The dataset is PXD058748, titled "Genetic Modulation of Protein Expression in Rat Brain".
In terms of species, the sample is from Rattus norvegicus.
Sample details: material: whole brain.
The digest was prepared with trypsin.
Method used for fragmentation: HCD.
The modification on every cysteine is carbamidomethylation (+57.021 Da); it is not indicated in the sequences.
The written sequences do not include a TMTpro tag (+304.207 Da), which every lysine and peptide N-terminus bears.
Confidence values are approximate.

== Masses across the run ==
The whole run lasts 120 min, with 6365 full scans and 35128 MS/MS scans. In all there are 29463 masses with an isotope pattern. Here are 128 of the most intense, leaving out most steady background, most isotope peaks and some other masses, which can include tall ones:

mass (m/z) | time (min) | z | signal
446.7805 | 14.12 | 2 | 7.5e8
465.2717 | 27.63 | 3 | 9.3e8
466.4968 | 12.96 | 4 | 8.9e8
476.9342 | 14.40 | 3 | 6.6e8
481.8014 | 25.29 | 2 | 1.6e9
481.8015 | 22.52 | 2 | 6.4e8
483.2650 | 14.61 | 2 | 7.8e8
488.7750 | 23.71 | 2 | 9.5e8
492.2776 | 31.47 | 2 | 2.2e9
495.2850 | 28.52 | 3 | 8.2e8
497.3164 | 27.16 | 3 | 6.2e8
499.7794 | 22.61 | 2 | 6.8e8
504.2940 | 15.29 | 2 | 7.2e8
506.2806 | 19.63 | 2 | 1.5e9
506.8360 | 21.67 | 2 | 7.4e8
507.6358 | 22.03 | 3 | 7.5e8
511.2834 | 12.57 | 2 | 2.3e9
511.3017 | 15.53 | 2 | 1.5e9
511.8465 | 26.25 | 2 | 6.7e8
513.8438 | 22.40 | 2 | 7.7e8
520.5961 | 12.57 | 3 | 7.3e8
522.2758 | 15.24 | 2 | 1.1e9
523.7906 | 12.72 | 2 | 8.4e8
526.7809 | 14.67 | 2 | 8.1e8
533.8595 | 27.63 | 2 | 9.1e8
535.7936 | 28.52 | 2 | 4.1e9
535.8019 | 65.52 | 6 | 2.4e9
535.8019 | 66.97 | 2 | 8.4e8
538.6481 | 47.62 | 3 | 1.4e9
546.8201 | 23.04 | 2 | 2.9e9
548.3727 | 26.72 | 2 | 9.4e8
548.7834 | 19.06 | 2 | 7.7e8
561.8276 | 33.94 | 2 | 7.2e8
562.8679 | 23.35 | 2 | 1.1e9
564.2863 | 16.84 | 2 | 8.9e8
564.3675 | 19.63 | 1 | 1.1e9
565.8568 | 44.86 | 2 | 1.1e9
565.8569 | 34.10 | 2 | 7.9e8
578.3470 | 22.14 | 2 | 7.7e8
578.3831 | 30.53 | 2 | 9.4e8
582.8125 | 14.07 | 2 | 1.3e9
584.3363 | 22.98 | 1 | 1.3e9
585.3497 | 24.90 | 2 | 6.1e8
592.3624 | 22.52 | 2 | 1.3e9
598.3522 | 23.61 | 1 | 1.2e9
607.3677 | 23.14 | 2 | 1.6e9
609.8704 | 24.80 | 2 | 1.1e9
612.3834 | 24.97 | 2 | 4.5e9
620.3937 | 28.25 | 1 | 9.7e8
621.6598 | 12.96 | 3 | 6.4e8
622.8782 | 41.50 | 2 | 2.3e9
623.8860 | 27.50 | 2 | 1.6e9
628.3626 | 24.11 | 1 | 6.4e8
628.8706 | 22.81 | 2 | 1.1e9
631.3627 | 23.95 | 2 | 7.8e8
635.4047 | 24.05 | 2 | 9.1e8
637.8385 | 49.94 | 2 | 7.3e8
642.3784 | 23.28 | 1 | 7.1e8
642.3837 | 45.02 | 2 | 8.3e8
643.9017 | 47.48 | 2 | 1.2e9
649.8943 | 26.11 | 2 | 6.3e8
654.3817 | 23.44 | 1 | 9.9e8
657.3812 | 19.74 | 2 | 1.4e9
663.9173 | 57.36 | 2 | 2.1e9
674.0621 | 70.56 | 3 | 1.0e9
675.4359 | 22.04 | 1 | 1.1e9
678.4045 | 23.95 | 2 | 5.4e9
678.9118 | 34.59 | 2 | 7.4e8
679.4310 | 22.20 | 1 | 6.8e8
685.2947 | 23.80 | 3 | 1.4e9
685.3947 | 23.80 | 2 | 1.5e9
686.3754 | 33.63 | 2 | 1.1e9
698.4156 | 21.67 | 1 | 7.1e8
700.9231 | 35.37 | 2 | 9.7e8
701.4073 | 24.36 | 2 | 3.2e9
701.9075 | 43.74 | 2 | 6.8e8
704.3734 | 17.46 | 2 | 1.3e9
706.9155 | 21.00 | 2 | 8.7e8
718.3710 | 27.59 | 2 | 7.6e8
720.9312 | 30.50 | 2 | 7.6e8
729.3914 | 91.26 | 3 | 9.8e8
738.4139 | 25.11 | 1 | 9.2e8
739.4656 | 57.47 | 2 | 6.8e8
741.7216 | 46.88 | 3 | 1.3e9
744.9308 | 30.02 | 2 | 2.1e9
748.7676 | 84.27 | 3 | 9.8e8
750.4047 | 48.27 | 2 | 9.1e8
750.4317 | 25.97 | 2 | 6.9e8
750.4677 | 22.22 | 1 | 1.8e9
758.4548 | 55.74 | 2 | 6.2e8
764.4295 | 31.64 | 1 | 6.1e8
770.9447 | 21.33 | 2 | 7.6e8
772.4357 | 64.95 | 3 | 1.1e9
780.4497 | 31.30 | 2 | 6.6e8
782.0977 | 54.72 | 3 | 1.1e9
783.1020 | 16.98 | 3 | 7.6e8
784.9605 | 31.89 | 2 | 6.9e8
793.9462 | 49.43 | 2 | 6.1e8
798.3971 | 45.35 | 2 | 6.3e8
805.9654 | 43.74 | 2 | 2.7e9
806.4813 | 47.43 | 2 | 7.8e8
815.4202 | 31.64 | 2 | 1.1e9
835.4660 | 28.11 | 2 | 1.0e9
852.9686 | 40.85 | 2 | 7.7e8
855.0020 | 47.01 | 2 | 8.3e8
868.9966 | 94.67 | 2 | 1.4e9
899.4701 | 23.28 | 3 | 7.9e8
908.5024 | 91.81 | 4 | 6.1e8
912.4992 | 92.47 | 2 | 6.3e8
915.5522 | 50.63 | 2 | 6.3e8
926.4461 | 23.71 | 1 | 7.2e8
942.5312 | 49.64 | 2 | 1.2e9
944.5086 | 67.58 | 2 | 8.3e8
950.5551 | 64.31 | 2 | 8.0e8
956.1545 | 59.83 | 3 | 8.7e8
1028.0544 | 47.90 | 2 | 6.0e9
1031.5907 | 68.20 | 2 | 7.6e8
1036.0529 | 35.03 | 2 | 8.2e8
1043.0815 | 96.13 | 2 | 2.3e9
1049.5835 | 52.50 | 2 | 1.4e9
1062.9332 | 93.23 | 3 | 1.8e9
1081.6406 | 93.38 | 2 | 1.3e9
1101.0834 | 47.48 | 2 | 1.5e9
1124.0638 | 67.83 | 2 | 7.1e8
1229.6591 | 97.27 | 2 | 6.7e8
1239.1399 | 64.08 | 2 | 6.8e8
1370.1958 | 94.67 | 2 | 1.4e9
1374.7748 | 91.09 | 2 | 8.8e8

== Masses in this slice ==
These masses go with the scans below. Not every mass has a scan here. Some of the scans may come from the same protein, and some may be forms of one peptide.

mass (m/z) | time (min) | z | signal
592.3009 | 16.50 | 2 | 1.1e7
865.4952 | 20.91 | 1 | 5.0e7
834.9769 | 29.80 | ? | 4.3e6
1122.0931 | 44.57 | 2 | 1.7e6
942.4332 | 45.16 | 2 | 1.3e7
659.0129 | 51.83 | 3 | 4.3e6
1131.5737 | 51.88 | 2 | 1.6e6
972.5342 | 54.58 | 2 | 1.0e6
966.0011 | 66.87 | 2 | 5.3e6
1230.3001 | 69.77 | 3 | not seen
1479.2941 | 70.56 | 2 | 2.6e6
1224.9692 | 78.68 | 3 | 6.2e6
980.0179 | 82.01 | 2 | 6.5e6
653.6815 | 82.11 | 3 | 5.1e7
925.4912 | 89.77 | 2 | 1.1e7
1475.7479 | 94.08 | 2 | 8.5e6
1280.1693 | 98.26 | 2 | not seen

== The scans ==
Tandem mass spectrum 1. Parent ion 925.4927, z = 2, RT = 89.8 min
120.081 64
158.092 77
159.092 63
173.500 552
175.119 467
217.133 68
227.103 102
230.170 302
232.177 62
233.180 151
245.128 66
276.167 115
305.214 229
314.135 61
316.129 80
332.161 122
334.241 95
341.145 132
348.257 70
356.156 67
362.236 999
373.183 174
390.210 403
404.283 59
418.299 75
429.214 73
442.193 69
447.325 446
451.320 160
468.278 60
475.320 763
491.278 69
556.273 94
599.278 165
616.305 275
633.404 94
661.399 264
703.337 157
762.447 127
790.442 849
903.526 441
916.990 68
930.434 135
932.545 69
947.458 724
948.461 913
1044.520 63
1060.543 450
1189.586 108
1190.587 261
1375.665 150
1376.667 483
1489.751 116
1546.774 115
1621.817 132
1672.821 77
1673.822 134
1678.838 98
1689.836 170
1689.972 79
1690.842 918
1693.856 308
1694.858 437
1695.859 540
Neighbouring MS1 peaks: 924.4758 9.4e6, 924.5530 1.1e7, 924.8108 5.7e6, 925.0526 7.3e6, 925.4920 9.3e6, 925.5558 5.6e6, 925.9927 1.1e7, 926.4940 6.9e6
Best candidate: GIWELPFSPENTR
Assignment confidence: 0.99
Source protein: Corticosteroid-binding globulin (Serpina6, P31211)
Ion assignments: y1 = 175.12, y2 = 276.17, y3 = 390.21, y5 = 616.31, y6 = 703.34, y8 = 947.46, y9 = 1060.54, y10 = 1189.59, y11 = 1375.67, b1 = 362.24, b2 = 475.32, b3 = 661.40, b4 = 790.44, b5 = 903.53, y1-NH3 = 158.09, y3-NH3 = 373.18, y5-NH3 = 599.28, y8-NH3 = 930.43, a1 = 334.24, a2 = 447.33, a3 = 633.40, a4 = 762.45, internal PF-CO = 217.13, internal PE = 227.10, internal PF = 245.13, internal SPE = 314.14, internal WE = 316.13, internal PFS = 332.16, internal PEN = 341.15, internal IWE = 429.21, internal PENT = 442.19, imm. F = 120.08, imm. W = 159.09, whole tag = 305.21

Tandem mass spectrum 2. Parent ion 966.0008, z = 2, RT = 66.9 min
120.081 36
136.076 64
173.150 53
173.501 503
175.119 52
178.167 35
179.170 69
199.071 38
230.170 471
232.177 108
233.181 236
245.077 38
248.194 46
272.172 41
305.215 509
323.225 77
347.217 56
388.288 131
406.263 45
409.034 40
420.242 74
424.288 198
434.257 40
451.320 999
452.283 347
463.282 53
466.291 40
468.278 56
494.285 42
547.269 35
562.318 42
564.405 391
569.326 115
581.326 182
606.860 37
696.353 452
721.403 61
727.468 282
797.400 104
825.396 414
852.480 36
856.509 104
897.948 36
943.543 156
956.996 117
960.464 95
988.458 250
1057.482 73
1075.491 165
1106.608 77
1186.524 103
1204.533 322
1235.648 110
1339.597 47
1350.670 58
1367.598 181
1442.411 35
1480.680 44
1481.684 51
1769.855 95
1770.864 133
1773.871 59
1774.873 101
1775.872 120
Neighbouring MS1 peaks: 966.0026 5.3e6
Best candidate: FEDEYSEYLK
Assignment confidence: 0.99
Source protein: Peptidyl-prolyl cis-trans isomerase-like 3 (Ppil3, Q812D3)
Ion assignments: y1 = 451.32, y2 = 564.41, y3 = 727.47, y4 = 856.51, y5 = 943.54, y6 = 1106.61, y7 = 1235.65, y8 = 1350.67, b1 = 452.28, b2 = 581.33, b3 = 696.35, b4 = 825.40, b5 = 988.46, b6 = 1075.49, b7 = 1204.53, b8 = 1367.60, b9 = 1480.68, b6-H2O = 1057.48, b7-H2O = 1186.52, a1 = 424.29, a4 = 797.40, a5 = 960.46, a8 = 1339.60, parent-H2O++ = 957.00, internal ED = 245.08, imm. F = 120.08, imm. Y = 136.08, whole tag = 305.22, b9 13C = 1481.68

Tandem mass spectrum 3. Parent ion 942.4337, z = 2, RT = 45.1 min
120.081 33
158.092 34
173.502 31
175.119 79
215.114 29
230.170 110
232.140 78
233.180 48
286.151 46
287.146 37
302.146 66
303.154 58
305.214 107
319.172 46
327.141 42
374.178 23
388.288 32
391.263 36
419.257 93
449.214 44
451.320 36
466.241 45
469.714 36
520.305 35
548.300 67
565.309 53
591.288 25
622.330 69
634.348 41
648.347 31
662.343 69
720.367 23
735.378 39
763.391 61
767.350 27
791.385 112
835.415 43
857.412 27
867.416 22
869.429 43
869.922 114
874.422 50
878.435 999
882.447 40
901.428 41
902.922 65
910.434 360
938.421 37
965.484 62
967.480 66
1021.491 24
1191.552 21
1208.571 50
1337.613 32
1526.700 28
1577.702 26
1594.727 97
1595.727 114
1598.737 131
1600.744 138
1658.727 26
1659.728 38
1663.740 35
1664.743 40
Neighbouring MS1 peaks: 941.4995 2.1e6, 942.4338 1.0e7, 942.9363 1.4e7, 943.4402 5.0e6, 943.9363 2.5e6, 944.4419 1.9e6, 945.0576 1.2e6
Best candidate: NENEM[Oxidation]FSM[Oxidation]VFSGR
Assignment confidence: 0.99
Source protein: V-type proton ATPase 116 kDa subunit a 1 (Atp6v0a1, P25286)
Ion assignments: y1 = 175.12, y2 = 232.14, y3 = 319.17, y4 = 466.24, y5 = 565.31, b1 = 419.26, b2 = 548.30, b3 = 662.34, b4 = 791.39, b5 = 938.42, y1-NH3 = 158.09, y2-NH3 = 215.11, y3-NH3 = 302.15, y4-NH3 = 449.21, y6-CH4SO = 648.35, y7-CH4SO = 735.38, y8-CH4SO = 882.45, b5-CH4SO = 874.42, b6-CH4SO = 1021.49, a1 = 391.26, a2 = 520.31, a3 = 634.35, a4 = 763.39, parent-CH4SO++ = 910.43, imm. F = 120.08, whole tag = 305.21

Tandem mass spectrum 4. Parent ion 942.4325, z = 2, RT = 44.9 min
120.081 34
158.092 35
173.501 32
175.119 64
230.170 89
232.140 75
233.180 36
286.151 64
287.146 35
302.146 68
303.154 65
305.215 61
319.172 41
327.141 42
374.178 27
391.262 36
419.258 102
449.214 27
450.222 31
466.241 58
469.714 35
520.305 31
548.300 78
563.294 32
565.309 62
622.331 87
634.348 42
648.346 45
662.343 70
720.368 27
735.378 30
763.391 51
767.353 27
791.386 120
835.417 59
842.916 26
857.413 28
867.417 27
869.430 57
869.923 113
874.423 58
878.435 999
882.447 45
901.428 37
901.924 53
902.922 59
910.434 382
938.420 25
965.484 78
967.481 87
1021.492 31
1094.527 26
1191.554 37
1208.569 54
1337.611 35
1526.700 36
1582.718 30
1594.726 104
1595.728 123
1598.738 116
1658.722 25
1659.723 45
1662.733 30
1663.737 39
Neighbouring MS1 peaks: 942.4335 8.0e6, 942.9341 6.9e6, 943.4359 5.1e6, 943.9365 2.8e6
The same precursor as scan 3 and at about the same time. Shared peaks include scan 3's b3, b4, b5, y1, y2, y3, y4 and y5.
Best candidate: NENEM[Oxidation]FSM[Oxidation]VFSGR
Assignment confidence: 0.99
Source protein: V-type proton ATPase 116 kDa subunit a 1 (Atp6v0a1, P25286)
Ion assignments: y1 = 175.12, y2 = 232.14, y3 = 319.17, y4 = 466.24, y5 = 565.31, b1 = 419.26, b2 = 548.30, b3 = 662.34, b4 = 791.39, b5 = 938.42, y1-NH3 = 158.09, y3-NH3 = 302.15, y4-NH3 = 449.21, y6-CH4SO = 648.35, y7-CH4SO = 735.38, y8-CH4SO = 882.45, b5-CH4SO = 874.42, b6-CH4SO = 1021.49, a1 = 391.26, a2 = 520.31, a3 = 634.35, a4 = 763.39, parent-CH4SO++ = 910.43, imm. F = 120.08, whole tag = 305.22

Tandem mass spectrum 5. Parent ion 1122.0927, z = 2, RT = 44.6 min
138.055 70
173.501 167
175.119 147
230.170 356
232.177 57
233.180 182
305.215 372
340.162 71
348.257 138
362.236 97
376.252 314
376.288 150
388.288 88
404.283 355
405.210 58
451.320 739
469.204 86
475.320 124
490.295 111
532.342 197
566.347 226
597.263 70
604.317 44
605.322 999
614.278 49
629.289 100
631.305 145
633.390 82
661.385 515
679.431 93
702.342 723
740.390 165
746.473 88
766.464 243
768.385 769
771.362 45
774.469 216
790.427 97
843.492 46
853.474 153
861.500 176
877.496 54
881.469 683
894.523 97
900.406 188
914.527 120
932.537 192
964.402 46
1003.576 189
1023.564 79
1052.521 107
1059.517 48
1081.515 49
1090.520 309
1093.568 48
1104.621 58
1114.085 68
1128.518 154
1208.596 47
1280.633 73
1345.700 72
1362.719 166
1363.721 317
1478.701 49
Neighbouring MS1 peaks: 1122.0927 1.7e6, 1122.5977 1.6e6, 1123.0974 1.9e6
Best candidate: ANDYLPNQEQSLDK
Assignment confidence: 0.99
Source protein: FERM, ARHGEF and pleckstrin domain-containing protein 2 (Farp2, D3ZFK8)
Ion assignments: y1 = 451.32, y2 = 566.35, y3 = 679.43, y4 = 766.46, y5 = 894.52, y6 = 1023.56, y9 = 1362.72, b1 = 376.25, b2 = 490.30, b3 = 605.32, b4 = 768.39, b5 = 881.47, y5-NH3 = 877.50, y9-NH3 = 1345.70, a1 = 348.26, a4 = 740.39, a5 = 853.47, internal PNQ = 340.16, internal PNQE = 469.20, internal PNQEQ = 597.26, whole tag = 305.22

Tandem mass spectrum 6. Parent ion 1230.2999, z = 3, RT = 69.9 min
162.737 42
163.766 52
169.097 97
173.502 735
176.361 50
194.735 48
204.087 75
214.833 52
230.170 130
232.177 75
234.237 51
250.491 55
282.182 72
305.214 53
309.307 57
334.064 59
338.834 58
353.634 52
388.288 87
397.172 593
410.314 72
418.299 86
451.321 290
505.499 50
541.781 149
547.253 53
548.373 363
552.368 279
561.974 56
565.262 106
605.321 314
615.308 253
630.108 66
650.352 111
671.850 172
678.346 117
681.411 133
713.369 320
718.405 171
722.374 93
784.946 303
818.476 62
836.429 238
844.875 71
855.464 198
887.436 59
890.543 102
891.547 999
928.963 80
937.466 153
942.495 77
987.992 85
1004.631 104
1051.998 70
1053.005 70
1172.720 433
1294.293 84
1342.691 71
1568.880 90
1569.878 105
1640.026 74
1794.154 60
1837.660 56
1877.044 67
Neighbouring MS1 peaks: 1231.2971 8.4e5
Best candidate: NADLHSGTELTLDNSM[Oxidation]TPPSDPALPLETK
Assignment confidence: 0.99
Source protein: Microtubule-associated protein 4 (Map4, Q5M7W5)
Ion assignments: y1 = 451.32, y2 = 552.37, y3 = 681.41, y5 = 891.55, y6 = 1004.63, y8 = 1172.72, y12 = 1568.88, y12++ = 784.95, b3 = 605.32, b4 = 718.41, b5 = 855.46, b6 = 942.50, b9++ = 615.31, b10 = 1342.69, b10++ = 671.85, b11++ = 722.37, b13++ = 836.43, b8-H2O++ = 541.78, b11-H2O++ = 713.37, b17-H2O++ = 1052.00, internal PA = 169.10, internal PAL = 282.18, internal PPSD = 397.17, internal PPSDPA = 565.26, whole tag = 305.21, y12 13C = 1569.88

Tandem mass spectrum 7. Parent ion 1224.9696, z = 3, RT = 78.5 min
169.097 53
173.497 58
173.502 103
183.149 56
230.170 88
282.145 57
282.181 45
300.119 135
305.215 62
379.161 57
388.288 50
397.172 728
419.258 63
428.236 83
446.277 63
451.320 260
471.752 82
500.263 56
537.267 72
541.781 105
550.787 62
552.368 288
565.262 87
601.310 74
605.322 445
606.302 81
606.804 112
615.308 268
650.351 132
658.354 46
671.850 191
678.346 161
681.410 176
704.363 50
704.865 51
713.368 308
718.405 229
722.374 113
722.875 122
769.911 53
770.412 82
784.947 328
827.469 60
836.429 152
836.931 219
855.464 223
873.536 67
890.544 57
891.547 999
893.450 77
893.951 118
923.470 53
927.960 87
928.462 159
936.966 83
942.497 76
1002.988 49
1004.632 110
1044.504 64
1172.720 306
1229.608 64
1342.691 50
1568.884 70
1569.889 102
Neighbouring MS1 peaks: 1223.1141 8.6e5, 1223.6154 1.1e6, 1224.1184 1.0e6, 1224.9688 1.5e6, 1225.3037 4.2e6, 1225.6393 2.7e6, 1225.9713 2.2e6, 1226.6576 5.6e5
Compared with scan 6, this peptide measures about 15.99 Da lighter. The peaks in common include that scan's y1, y2, y3, y5, y6, y8, y12 and y12++.
Best candidate: NADLHSGTELTLDNSMTPPSDPALPLETK
Assignment confidence: 0.99
Source protein: Microtubule-associated protein 4 (Map4, Q5M7W5)
Ion assignments: y1 = 451.32, y2 = 552.37, y3 = 681.41, y5 = 891.55, y5++ = 446.28, y6 = 1004.63, y8 = 1172.72, y12 = 1568.88, y12++ = 784.95, b1 = 419.26, b3 = 605.32, b4 = 718.41, b5 = 855.46, b5++ = 428.24, b6 = 942.50, b6++ = 471.75, b7++ = 500.26, b8++ = 550.79, b9 = 1229.61, b9++ = 615.31, b10 = 1342.69, b10++ = 671.85, b11++ = 722.37, b13++ = 836.43, b14++ = 893.45, b15++ = 936.97, y5-H2O = 873.54, b8-H2O++ = 541.78, b9-H2O++ = 606.30, b11-H2O++ = 713.37, b12-H2O++ = 769.91, b15-H2O++ = 927.96, b15-NH3++ = 928.46, b17-NH3++ = 1044.50, a5 = 827.47, internal PA = 169.10, internal PPS = 282.15, internal PAL = 282.18, internal PSD = 300.12, internal PPSD = 397.17, internal PPSDPA = 565.26, whole tag = 305.22, b9-H2O++ 13C = 606.80, b11++ 13C = 722.88, b12-H2O++ 13C = 770.41, b13++ 13C = 836.93, b14++ 13C = 893.95, y12 13C = 1569.89

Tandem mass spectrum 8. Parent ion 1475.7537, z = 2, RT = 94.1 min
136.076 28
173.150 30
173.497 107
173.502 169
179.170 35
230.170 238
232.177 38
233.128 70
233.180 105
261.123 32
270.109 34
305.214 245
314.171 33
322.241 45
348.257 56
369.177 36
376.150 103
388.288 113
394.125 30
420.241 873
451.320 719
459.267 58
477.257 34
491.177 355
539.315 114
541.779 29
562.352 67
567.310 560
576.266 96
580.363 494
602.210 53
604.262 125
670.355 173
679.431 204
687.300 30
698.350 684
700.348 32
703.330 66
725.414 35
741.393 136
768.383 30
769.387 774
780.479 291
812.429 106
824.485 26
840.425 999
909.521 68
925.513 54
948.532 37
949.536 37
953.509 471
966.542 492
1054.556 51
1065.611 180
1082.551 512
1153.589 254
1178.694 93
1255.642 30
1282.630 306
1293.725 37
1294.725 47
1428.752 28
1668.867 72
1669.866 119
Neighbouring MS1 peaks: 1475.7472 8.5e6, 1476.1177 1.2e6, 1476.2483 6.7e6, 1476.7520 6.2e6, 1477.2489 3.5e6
Best candidate: DFMAALEAEPYDDIVGETVEK
Assignment confidence: 0.99
Source protein: Microtubule-associated protein 4 (Map4, Q5M7W5)
Ion assignments: y1 = 451.32, y2 = 580.36, y3 = 679.43, y4 = 780.48, y5 = 909.52, y6 = 966.54, y7 = 1065.61, y8 = 1178.69, y9 = 1293.73, y12 = 1668.87, b1 = 420.24, b2 = 567.31, b3 = 698.35, b4 = 769.39, b5 = 840.43, b6 = 953.51, b7 = 1082.55, b8 = 1153.59, b9 = 1282.63, y2-H2O = 562.35, y6-H2O = 948.53, a2 = 539.32, a3 = 670.36, a4 = 741.39, a5 = 812.43, a6 = 925.51, a7 = 1054.56, internal PY-CO = 233.13, internal PY = 261.12, internal ALE = 314.17, internal PYD = 376.15, internal YDD = 394.13, internal PYDD = 491.18, internal PYDDI = 604.26, internal PYDDIV = 703.33, imm. Y = 136.08, whole tag = 305.21, y6-H2O 13C = 949.54, y9 13C = 1294.73, y12 13C = 1669.87

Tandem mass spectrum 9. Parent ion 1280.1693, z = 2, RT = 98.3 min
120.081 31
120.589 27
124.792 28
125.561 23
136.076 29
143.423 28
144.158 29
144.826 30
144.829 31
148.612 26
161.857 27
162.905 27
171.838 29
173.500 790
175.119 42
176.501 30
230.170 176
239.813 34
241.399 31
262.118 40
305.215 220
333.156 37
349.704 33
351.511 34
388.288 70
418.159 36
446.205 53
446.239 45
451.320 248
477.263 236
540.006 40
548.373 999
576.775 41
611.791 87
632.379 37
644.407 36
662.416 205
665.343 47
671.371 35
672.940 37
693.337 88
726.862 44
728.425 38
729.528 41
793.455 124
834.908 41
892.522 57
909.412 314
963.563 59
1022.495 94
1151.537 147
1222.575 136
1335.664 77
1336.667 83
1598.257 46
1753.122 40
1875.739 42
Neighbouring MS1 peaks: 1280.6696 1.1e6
Best candidate: GDSETDLEALFNAVMNPK
Assignment confidence: 0.99
Source protein: Transcriptional coactivator YAP1 (Yap1, Q2EJA0)
Ion assignments: y1 = 451.32, y2 = 548.37, y3 = 662.42, y4 = 793.46, y5 = 892.52, y6 = 963.56, b2 = 477.26, b4 = 693.34, b6 = 909.41, b7 = 1022.50, b8 = 1151.54, b9 = 1222.58, b10 = 1335.66, y3-H2O = 644.41, a4 = 665.34, internal FN = 262.12, internal FNA = 333.16, internal ALFN = 446.24, imm. F = 120.08, whole tag = 305.22, b10 13C = 1336.67

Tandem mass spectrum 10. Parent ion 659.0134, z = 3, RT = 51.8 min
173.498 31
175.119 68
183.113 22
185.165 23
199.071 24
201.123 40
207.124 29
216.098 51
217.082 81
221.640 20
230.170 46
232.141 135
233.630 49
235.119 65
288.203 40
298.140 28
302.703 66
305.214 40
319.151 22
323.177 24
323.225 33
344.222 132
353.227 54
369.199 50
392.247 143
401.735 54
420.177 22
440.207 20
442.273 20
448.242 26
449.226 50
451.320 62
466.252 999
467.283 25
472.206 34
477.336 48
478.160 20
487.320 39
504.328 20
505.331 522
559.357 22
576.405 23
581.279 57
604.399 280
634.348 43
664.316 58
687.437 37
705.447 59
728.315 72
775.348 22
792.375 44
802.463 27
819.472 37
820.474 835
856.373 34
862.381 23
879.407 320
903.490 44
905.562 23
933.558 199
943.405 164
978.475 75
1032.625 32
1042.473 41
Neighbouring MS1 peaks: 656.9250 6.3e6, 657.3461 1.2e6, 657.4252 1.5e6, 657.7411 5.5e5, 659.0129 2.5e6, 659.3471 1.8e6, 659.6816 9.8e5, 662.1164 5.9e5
Best candidate: SIVTDLVSQM[Oxidation]DPHGR
Assignment confidence: 0.99
Source protein: Dynamin-like GTPase OPA1, mitochondrial (Opa1, Q2TA68)
Ion assignments: y1 = 175.12, y2 = 232.14, y3 = 369.20, y4 = 466.25, y4++ = 233.63, y5 = 581.28, y6 = 728.32, y7 = 856.37, y8 = 943.41, y8++ = 472.21, y9 = 1042.47, b1 = 392.25, b2 = 505.33, b3 = 604.40, b4 = 705.45, b5 = 820.47, b6 = 933.56, b7 = 1032.63, y4-H2O = 448.24, y4-NH3 = 449.23, y6-CH4SO = 664.32, y7-CH4SO = 792.38, y7-NH3++ = 420.18, y8-CH4SO = 879.41, y8-CH4SO++ = 440.21, y9-CH4SO = 978.48, b2-H2O = 487.32, b4-H2O = 687.44, b5-H2O = 802.46, a2 = 477.34, a3 = 576.41, a6 = 905.56, internal VT-H2O = 183.11, internal TD-H2O = 199.07, internal VT = 201.12, internal PH-CO = 207.12, internal SQ = 216.10, internal TD = 217.08, internal PH = 235.12, internal SQM[Oxidation]D = 478.16, whole tag = 305.21

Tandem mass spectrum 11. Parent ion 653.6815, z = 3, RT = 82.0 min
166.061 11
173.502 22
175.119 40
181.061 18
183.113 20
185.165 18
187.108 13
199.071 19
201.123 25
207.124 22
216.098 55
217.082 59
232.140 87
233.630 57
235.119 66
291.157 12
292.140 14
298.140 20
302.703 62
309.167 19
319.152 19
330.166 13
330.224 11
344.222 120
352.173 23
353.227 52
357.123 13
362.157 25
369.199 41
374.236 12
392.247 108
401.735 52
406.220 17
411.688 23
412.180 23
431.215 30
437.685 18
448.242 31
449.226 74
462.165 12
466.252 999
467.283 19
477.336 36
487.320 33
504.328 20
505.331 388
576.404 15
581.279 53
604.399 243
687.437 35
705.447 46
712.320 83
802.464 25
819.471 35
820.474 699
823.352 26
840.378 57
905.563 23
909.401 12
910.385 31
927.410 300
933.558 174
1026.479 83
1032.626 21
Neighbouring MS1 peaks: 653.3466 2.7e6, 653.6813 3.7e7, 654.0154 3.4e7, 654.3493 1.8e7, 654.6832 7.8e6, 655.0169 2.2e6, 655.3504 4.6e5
Compared with scan 10, this peptide measures about 16.00 Da lighter. Recurring here: scan 10's b6, b7, y1, y2, y3, y4, y4++ and y5. Shifted by that mass: that scan's y6 to 712.32, y7 to 840.38, y8 to 927.41, y9 to 1026.48.
Best candidate: SIVTDLVSQMDPHGR
Assignment confidence: 0.99
Source protein: Dynamin-like GTPase OPA1, mitochondrial (Opa1, Q2TA68)
Ion assignments: y1 = 175.12, y2 = 232.14, y3 = 369.20, y4 = 466.25, y4++ = 233.63, y5 = 581.28, y6 = 712.32, y7 = 840.38, y8 = 927.41, y9 = 1026.48, b1 = 392.25, b2 = 505.33, b3 = 604.40, b4 = 705.45, b5 = 820.47, b6 = 933.56, b7 = 1032.63, y3-NH3 = 352.17, y4-H2O = 448.24, y4-NH3 = 449.23, y7-NH3 = 823.35, y7-H2O++ = 411.69, y7-NH3++ = 412.18, y8-H2O = 909.40, y8-NH3 = 910.39, b2-H2O = 487.32, b4-H2O = 687.44, b5-H2O = 802.46, a2 = 477.34, a3 = 576.40, a6 = 905.56, internal VT-H2O = 183.11, internal VS = 187.11, internal TD-H2O = 199.07, internal VT = 201.12, internal PH-CO = 207.12, internal SQ = 216.10, internal TD = 217.08, internal PH = 235.12, internal PHG = 292.14, internal TDL = 330.17, internal SQMD = 462.17

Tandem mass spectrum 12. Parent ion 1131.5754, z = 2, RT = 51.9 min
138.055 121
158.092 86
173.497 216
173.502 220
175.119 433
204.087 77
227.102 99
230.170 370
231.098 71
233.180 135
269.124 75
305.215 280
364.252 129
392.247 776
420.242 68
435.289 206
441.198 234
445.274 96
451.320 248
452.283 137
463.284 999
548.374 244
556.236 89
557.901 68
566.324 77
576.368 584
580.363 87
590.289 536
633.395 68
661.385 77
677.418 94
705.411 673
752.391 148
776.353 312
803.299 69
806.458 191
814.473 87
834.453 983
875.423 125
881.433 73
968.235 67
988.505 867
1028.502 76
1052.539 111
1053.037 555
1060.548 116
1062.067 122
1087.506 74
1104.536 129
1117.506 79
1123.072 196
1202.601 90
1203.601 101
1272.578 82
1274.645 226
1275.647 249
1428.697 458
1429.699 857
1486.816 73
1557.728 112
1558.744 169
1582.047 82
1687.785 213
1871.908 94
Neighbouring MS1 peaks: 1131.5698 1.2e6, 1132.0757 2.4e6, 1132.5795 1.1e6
Best candidate: SAIEEPEVDIVGEGQTER
Assignment confidence: 0.99
Source protein: ATP binding cassette subfamily A member 8 (Abca8, A0ABK0L139)
Ion assignments: y1 = 175.12, y5 = 590.29, y7 = 776.35, y8 = 875.42, y9 = 988.51, y11 = 1202.60, y13 = 1428.70, y14 = 1557.73, b1 = 392.25, b2 = 463.28, b3 = 576.37, b4 = 705.41, b5 = 834.45, b7 = 1060.55, b9 = 1274.65, y1-NH3 = 158.09, b2-H2O = 445.27, a1 = 364.25, a2 = 435.29, a3 = 548.37, a4 = 677.42, a5 = 806.46, parent-NH3++ = 1123.07, internal EP = 227.10, internal TE = 231.10, internal PEVD = 441.20, whole tag = 305.22, y11 13C = 1203.60, b9 13C = 1275.65, y14 13C = 1558.74

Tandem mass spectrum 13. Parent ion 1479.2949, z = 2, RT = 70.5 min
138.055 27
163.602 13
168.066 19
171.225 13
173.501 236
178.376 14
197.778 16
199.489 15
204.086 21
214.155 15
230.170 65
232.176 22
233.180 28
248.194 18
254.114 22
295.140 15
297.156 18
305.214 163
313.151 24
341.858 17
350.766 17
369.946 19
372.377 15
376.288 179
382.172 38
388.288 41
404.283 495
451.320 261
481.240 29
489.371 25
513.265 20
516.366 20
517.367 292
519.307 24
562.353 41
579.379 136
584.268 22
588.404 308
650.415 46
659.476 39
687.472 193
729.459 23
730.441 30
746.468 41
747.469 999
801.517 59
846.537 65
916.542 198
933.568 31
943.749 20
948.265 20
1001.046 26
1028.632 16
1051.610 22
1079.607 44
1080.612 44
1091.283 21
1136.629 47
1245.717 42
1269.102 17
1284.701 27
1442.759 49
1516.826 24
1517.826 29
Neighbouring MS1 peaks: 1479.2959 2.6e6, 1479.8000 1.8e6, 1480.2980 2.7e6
Best candidate: VIAVNDYGFGTPSSPSQSVPAQK
Assignment confidence: 0.99
Source protein: Sidekick cell adhesion molecule 2 (Sdk2, A0A0G2K999)
Ion assignments: y1 = 451.32, y2 = 579.38, y3 = 650.42, y4 = 747.47, y5 = 846.54, y6 = 933.57, y9 = 1245.72, y12 = 1516.83, b1 = 404.28, b2 = 517.37, b3 = 588.40, b4 = 687.47, b5 = 801.52, b6 = 916.54, b7 = 1079.61, b8 = 1136.63, y2-NH3 = 562.35, y4-H2O = 729.46, y4-NH3 = 730.44, a1 = 376.29, a2 = 489.37, a4 = 659.48, a7 = 1051.61, internal PSQ-H2O = 295.14, internal PAQ = 297.16, internal PSQ = 313.15, internal PSSPSQ = 584.27, whole tag = 305.21, b7 13C = 1080.61, y12 13C = 1517.83

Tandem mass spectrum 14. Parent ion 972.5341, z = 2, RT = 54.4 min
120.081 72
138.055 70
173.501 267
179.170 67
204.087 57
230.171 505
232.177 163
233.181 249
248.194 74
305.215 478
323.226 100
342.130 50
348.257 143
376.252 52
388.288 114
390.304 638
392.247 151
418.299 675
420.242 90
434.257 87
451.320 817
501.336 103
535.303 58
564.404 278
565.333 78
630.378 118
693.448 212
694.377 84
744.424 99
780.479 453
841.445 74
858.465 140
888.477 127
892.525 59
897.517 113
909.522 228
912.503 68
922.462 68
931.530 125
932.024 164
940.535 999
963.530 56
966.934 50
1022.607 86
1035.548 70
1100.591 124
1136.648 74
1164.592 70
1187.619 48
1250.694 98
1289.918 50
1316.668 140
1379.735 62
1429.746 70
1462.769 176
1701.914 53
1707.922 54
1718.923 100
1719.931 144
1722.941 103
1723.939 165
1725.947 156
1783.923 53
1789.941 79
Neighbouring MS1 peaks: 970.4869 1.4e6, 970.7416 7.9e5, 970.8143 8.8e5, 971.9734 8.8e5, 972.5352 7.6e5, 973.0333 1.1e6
Best candidate: IM[Oxidation]ENNLESELK
Assignment confidence: 0.99
Source protein: Dedicator of cytokinesis 7 (Dock7, A0A8I6ACL2)
Ion assignments: y1 = 451.32, y2 = 564.40, y3 = 693.45, y4 = 780.48, y5 = 909.52, y6 = 1022.61, y7 = 1136.65, y8 = 1250.69, y9 = 1379.74, b1 = 418.30, b2 = 565.33, b3 = 694.38, b5 = 922.46, b6 = 1035.55, b7 = 1164.59, y10-CH4SO = 1462.77, b2-CH4SO = 501.34, b3-CH4SO = 630.38, b4-CH4SO = 744.42, b5-CH4SO = 858.47, b7-CH4SO = 1100.59, b8-CH4SO = 1187.62, b9-CH4SO = 1316.67, b10-CH4SO = 1429.75, a1 = 390.30, parent-CH4SO++ = 940.54, parent-H2O++ = 963.53, whole tag = 305.22

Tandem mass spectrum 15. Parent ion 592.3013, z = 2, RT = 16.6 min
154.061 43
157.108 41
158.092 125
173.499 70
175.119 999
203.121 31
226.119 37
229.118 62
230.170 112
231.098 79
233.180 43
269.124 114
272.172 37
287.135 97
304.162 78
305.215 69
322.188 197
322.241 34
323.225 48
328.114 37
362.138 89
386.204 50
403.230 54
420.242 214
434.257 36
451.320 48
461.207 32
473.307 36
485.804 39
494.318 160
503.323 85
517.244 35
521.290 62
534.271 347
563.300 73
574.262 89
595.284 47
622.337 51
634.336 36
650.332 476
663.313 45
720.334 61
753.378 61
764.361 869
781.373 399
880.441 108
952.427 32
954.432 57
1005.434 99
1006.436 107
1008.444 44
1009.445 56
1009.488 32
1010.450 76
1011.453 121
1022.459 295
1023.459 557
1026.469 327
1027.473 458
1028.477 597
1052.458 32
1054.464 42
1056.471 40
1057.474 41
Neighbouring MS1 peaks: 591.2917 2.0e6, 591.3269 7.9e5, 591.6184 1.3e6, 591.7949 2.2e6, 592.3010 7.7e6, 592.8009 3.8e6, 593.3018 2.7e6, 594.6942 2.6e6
Best candidate: DTEMVER
Assignment confidence: 0.99
Source protein: Dedicator of cytokinesis 7 (Dock7, A0A8I6ACL2)
Ion assignments: y1 = 175.12, y2 = 304.16, y3 = 403.23, y4 = 534.27, y5 = 663.31, y6 = 764.36, b1 = 420.24, b2 = 521.29, b3 = 650.33, b4 = 781.37, b5 = 880.44, b6 = 1009.49, y1-H2O = 157.11, y1-NH3 = 158.09, y2-NH3 = 287.14, y3-NH3 = 386.20, y4-NH3 = 517.24, a3 = 622.34, a4 = 753.38, internal VE = 229.12, internal TE = 231.10, internal TEM = 362.14, internal TEMV = 461.21, whole tag = 305.22

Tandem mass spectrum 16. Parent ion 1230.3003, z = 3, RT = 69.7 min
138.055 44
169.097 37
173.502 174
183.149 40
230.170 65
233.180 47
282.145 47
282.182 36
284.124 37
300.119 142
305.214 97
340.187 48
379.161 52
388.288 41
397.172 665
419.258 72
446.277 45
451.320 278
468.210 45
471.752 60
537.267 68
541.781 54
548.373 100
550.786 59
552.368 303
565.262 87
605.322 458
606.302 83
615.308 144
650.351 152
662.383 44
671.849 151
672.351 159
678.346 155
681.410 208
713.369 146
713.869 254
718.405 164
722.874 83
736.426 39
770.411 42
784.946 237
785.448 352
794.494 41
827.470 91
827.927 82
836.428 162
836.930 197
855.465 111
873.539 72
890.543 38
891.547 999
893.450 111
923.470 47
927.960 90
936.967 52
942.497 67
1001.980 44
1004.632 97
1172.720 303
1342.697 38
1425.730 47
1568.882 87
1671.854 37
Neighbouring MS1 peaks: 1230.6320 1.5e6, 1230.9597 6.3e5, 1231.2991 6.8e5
The same precursor as scan 6 and at about the same time. The peaks in common include scan 6's y1, y2, y3, y5, y6, y8, y12 and y12++.
Best candidate: NADLHSGTELTLDNSM[Oxidation]TPPSDPALPLETK
Assignment confidence: 0.99
Source protein: Microtubule-associated protein 4 (Map4, Q5M7W5)
Ion assignments: y1 = 451.32, y2 = 552.37, y3 = 681.41, y4 = 794.49, y5 = 891.55, y5++ = 446.28, y6 = 1004.63, y8 = 1172.72, y11++ = 736.43, y12 = 1568.88, y12++ = 784.95, b1 = 419.26, b3 = 605.32, b4 = 718.41, b5 = 855.47, b6 = 942.50, b6++ = 471.75, b8++ = 550.79, b9++ = 615.31, b10 = 1342.70, b10++ = 671.85, b13 = 1671.85, b13++ = 836.43, b14++ = 893.45, b15++ = 936.97, y5-H2O = 873.54, b8-H2O++ = 541.78, b9-H2O++ = 606.30, b11-H2O = 1425.73, b11-H2O++ = 713.37, b15-H2O++ = 927.96, b16-NH3++ = 1001.98, a5 = 827.47, internal PA = 169.10, internal PPS = 282.15, internal PAL = 282.18, internal DPA = 284.12, internal PSD = 300.12, internal PLE = 340.19, internal PPSD = 397.17, internal PSDPA = 468.21, internal PPSDPA = 565.26, whole tag = 305.21, b10++ 13C = 672.35, y12++ 13C = 785.45, b13++ 13C = 836.93

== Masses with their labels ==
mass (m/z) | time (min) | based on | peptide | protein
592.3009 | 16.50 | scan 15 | DTEMVER | Dock7
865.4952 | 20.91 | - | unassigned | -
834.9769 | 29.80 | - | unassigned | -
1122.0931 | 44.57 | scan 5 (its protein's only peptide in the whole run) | ANDYLPNQEQSLDK | Farp2 (rests on one peptide)
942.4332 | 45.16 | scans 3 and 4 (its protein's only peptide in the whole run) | NENEM[Oxidation]FSM[Oxidation]VFSGR | Atp6v0a1 (rests on one peptide)
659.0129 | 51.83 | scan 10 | SIVTDLVSQM[Oxidation]DPHGR | Opa1
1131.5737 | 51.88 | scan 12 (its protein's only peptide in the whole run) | SAIEEPEVDIVGEGQTER | Abca8 (rests on one peptide)
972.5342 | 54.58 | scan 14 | IM[Oxidation]ENNLESELK | Dock7
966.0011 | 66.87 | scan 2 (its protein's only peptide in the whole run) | FEDEYSEYLK | Ppil3 (rests on one peptide)
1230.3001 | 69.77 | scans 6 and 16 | NADLHSGTELTLDNSM[Oxidation]TPPSDPALPLETK | Map4
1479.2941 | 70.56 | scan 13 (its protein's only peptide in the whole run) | VIAVNDYGFGTPSSPSQSVPAQK | Sdk2 (rests on one peptide)
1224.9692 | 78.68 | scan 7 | NADLHSGTELTLDNSMTPPSDPALPLETK | Map4
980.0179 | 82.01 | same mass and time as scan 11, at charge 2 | SIVTDLVSQMDPHGR | Opa1
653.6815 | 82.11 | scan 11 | SIVTDLVSQMDPHGR | Opa1
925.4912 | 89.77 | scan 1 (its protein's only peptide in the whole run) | GIWELPFSPENTR | Serpina6 (rests on one peptide)
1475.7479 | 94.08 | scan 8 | DFMAALEAEPYDDIVGETVEK | Map4
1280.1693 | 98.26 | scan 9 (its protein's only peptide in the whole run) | GDSETDLEALFNAVMNPK | Yap1 (rests on one peptide)

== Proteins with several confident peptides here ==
- Scans 6, 7, 8 and 16: 2 peptides of Microtubule-associated protein 4 (Map4, Q5M7W5). These scans cover residues 24-44 and 530-558 of its 1057 residues.
- Scans 14 and 15: 2 peptides of Dedicator of cytokinesis 7 (Dock7, A0A8I6ACL2). These scans cover residues 761-771 and 1062-1068 of its 2131 residues.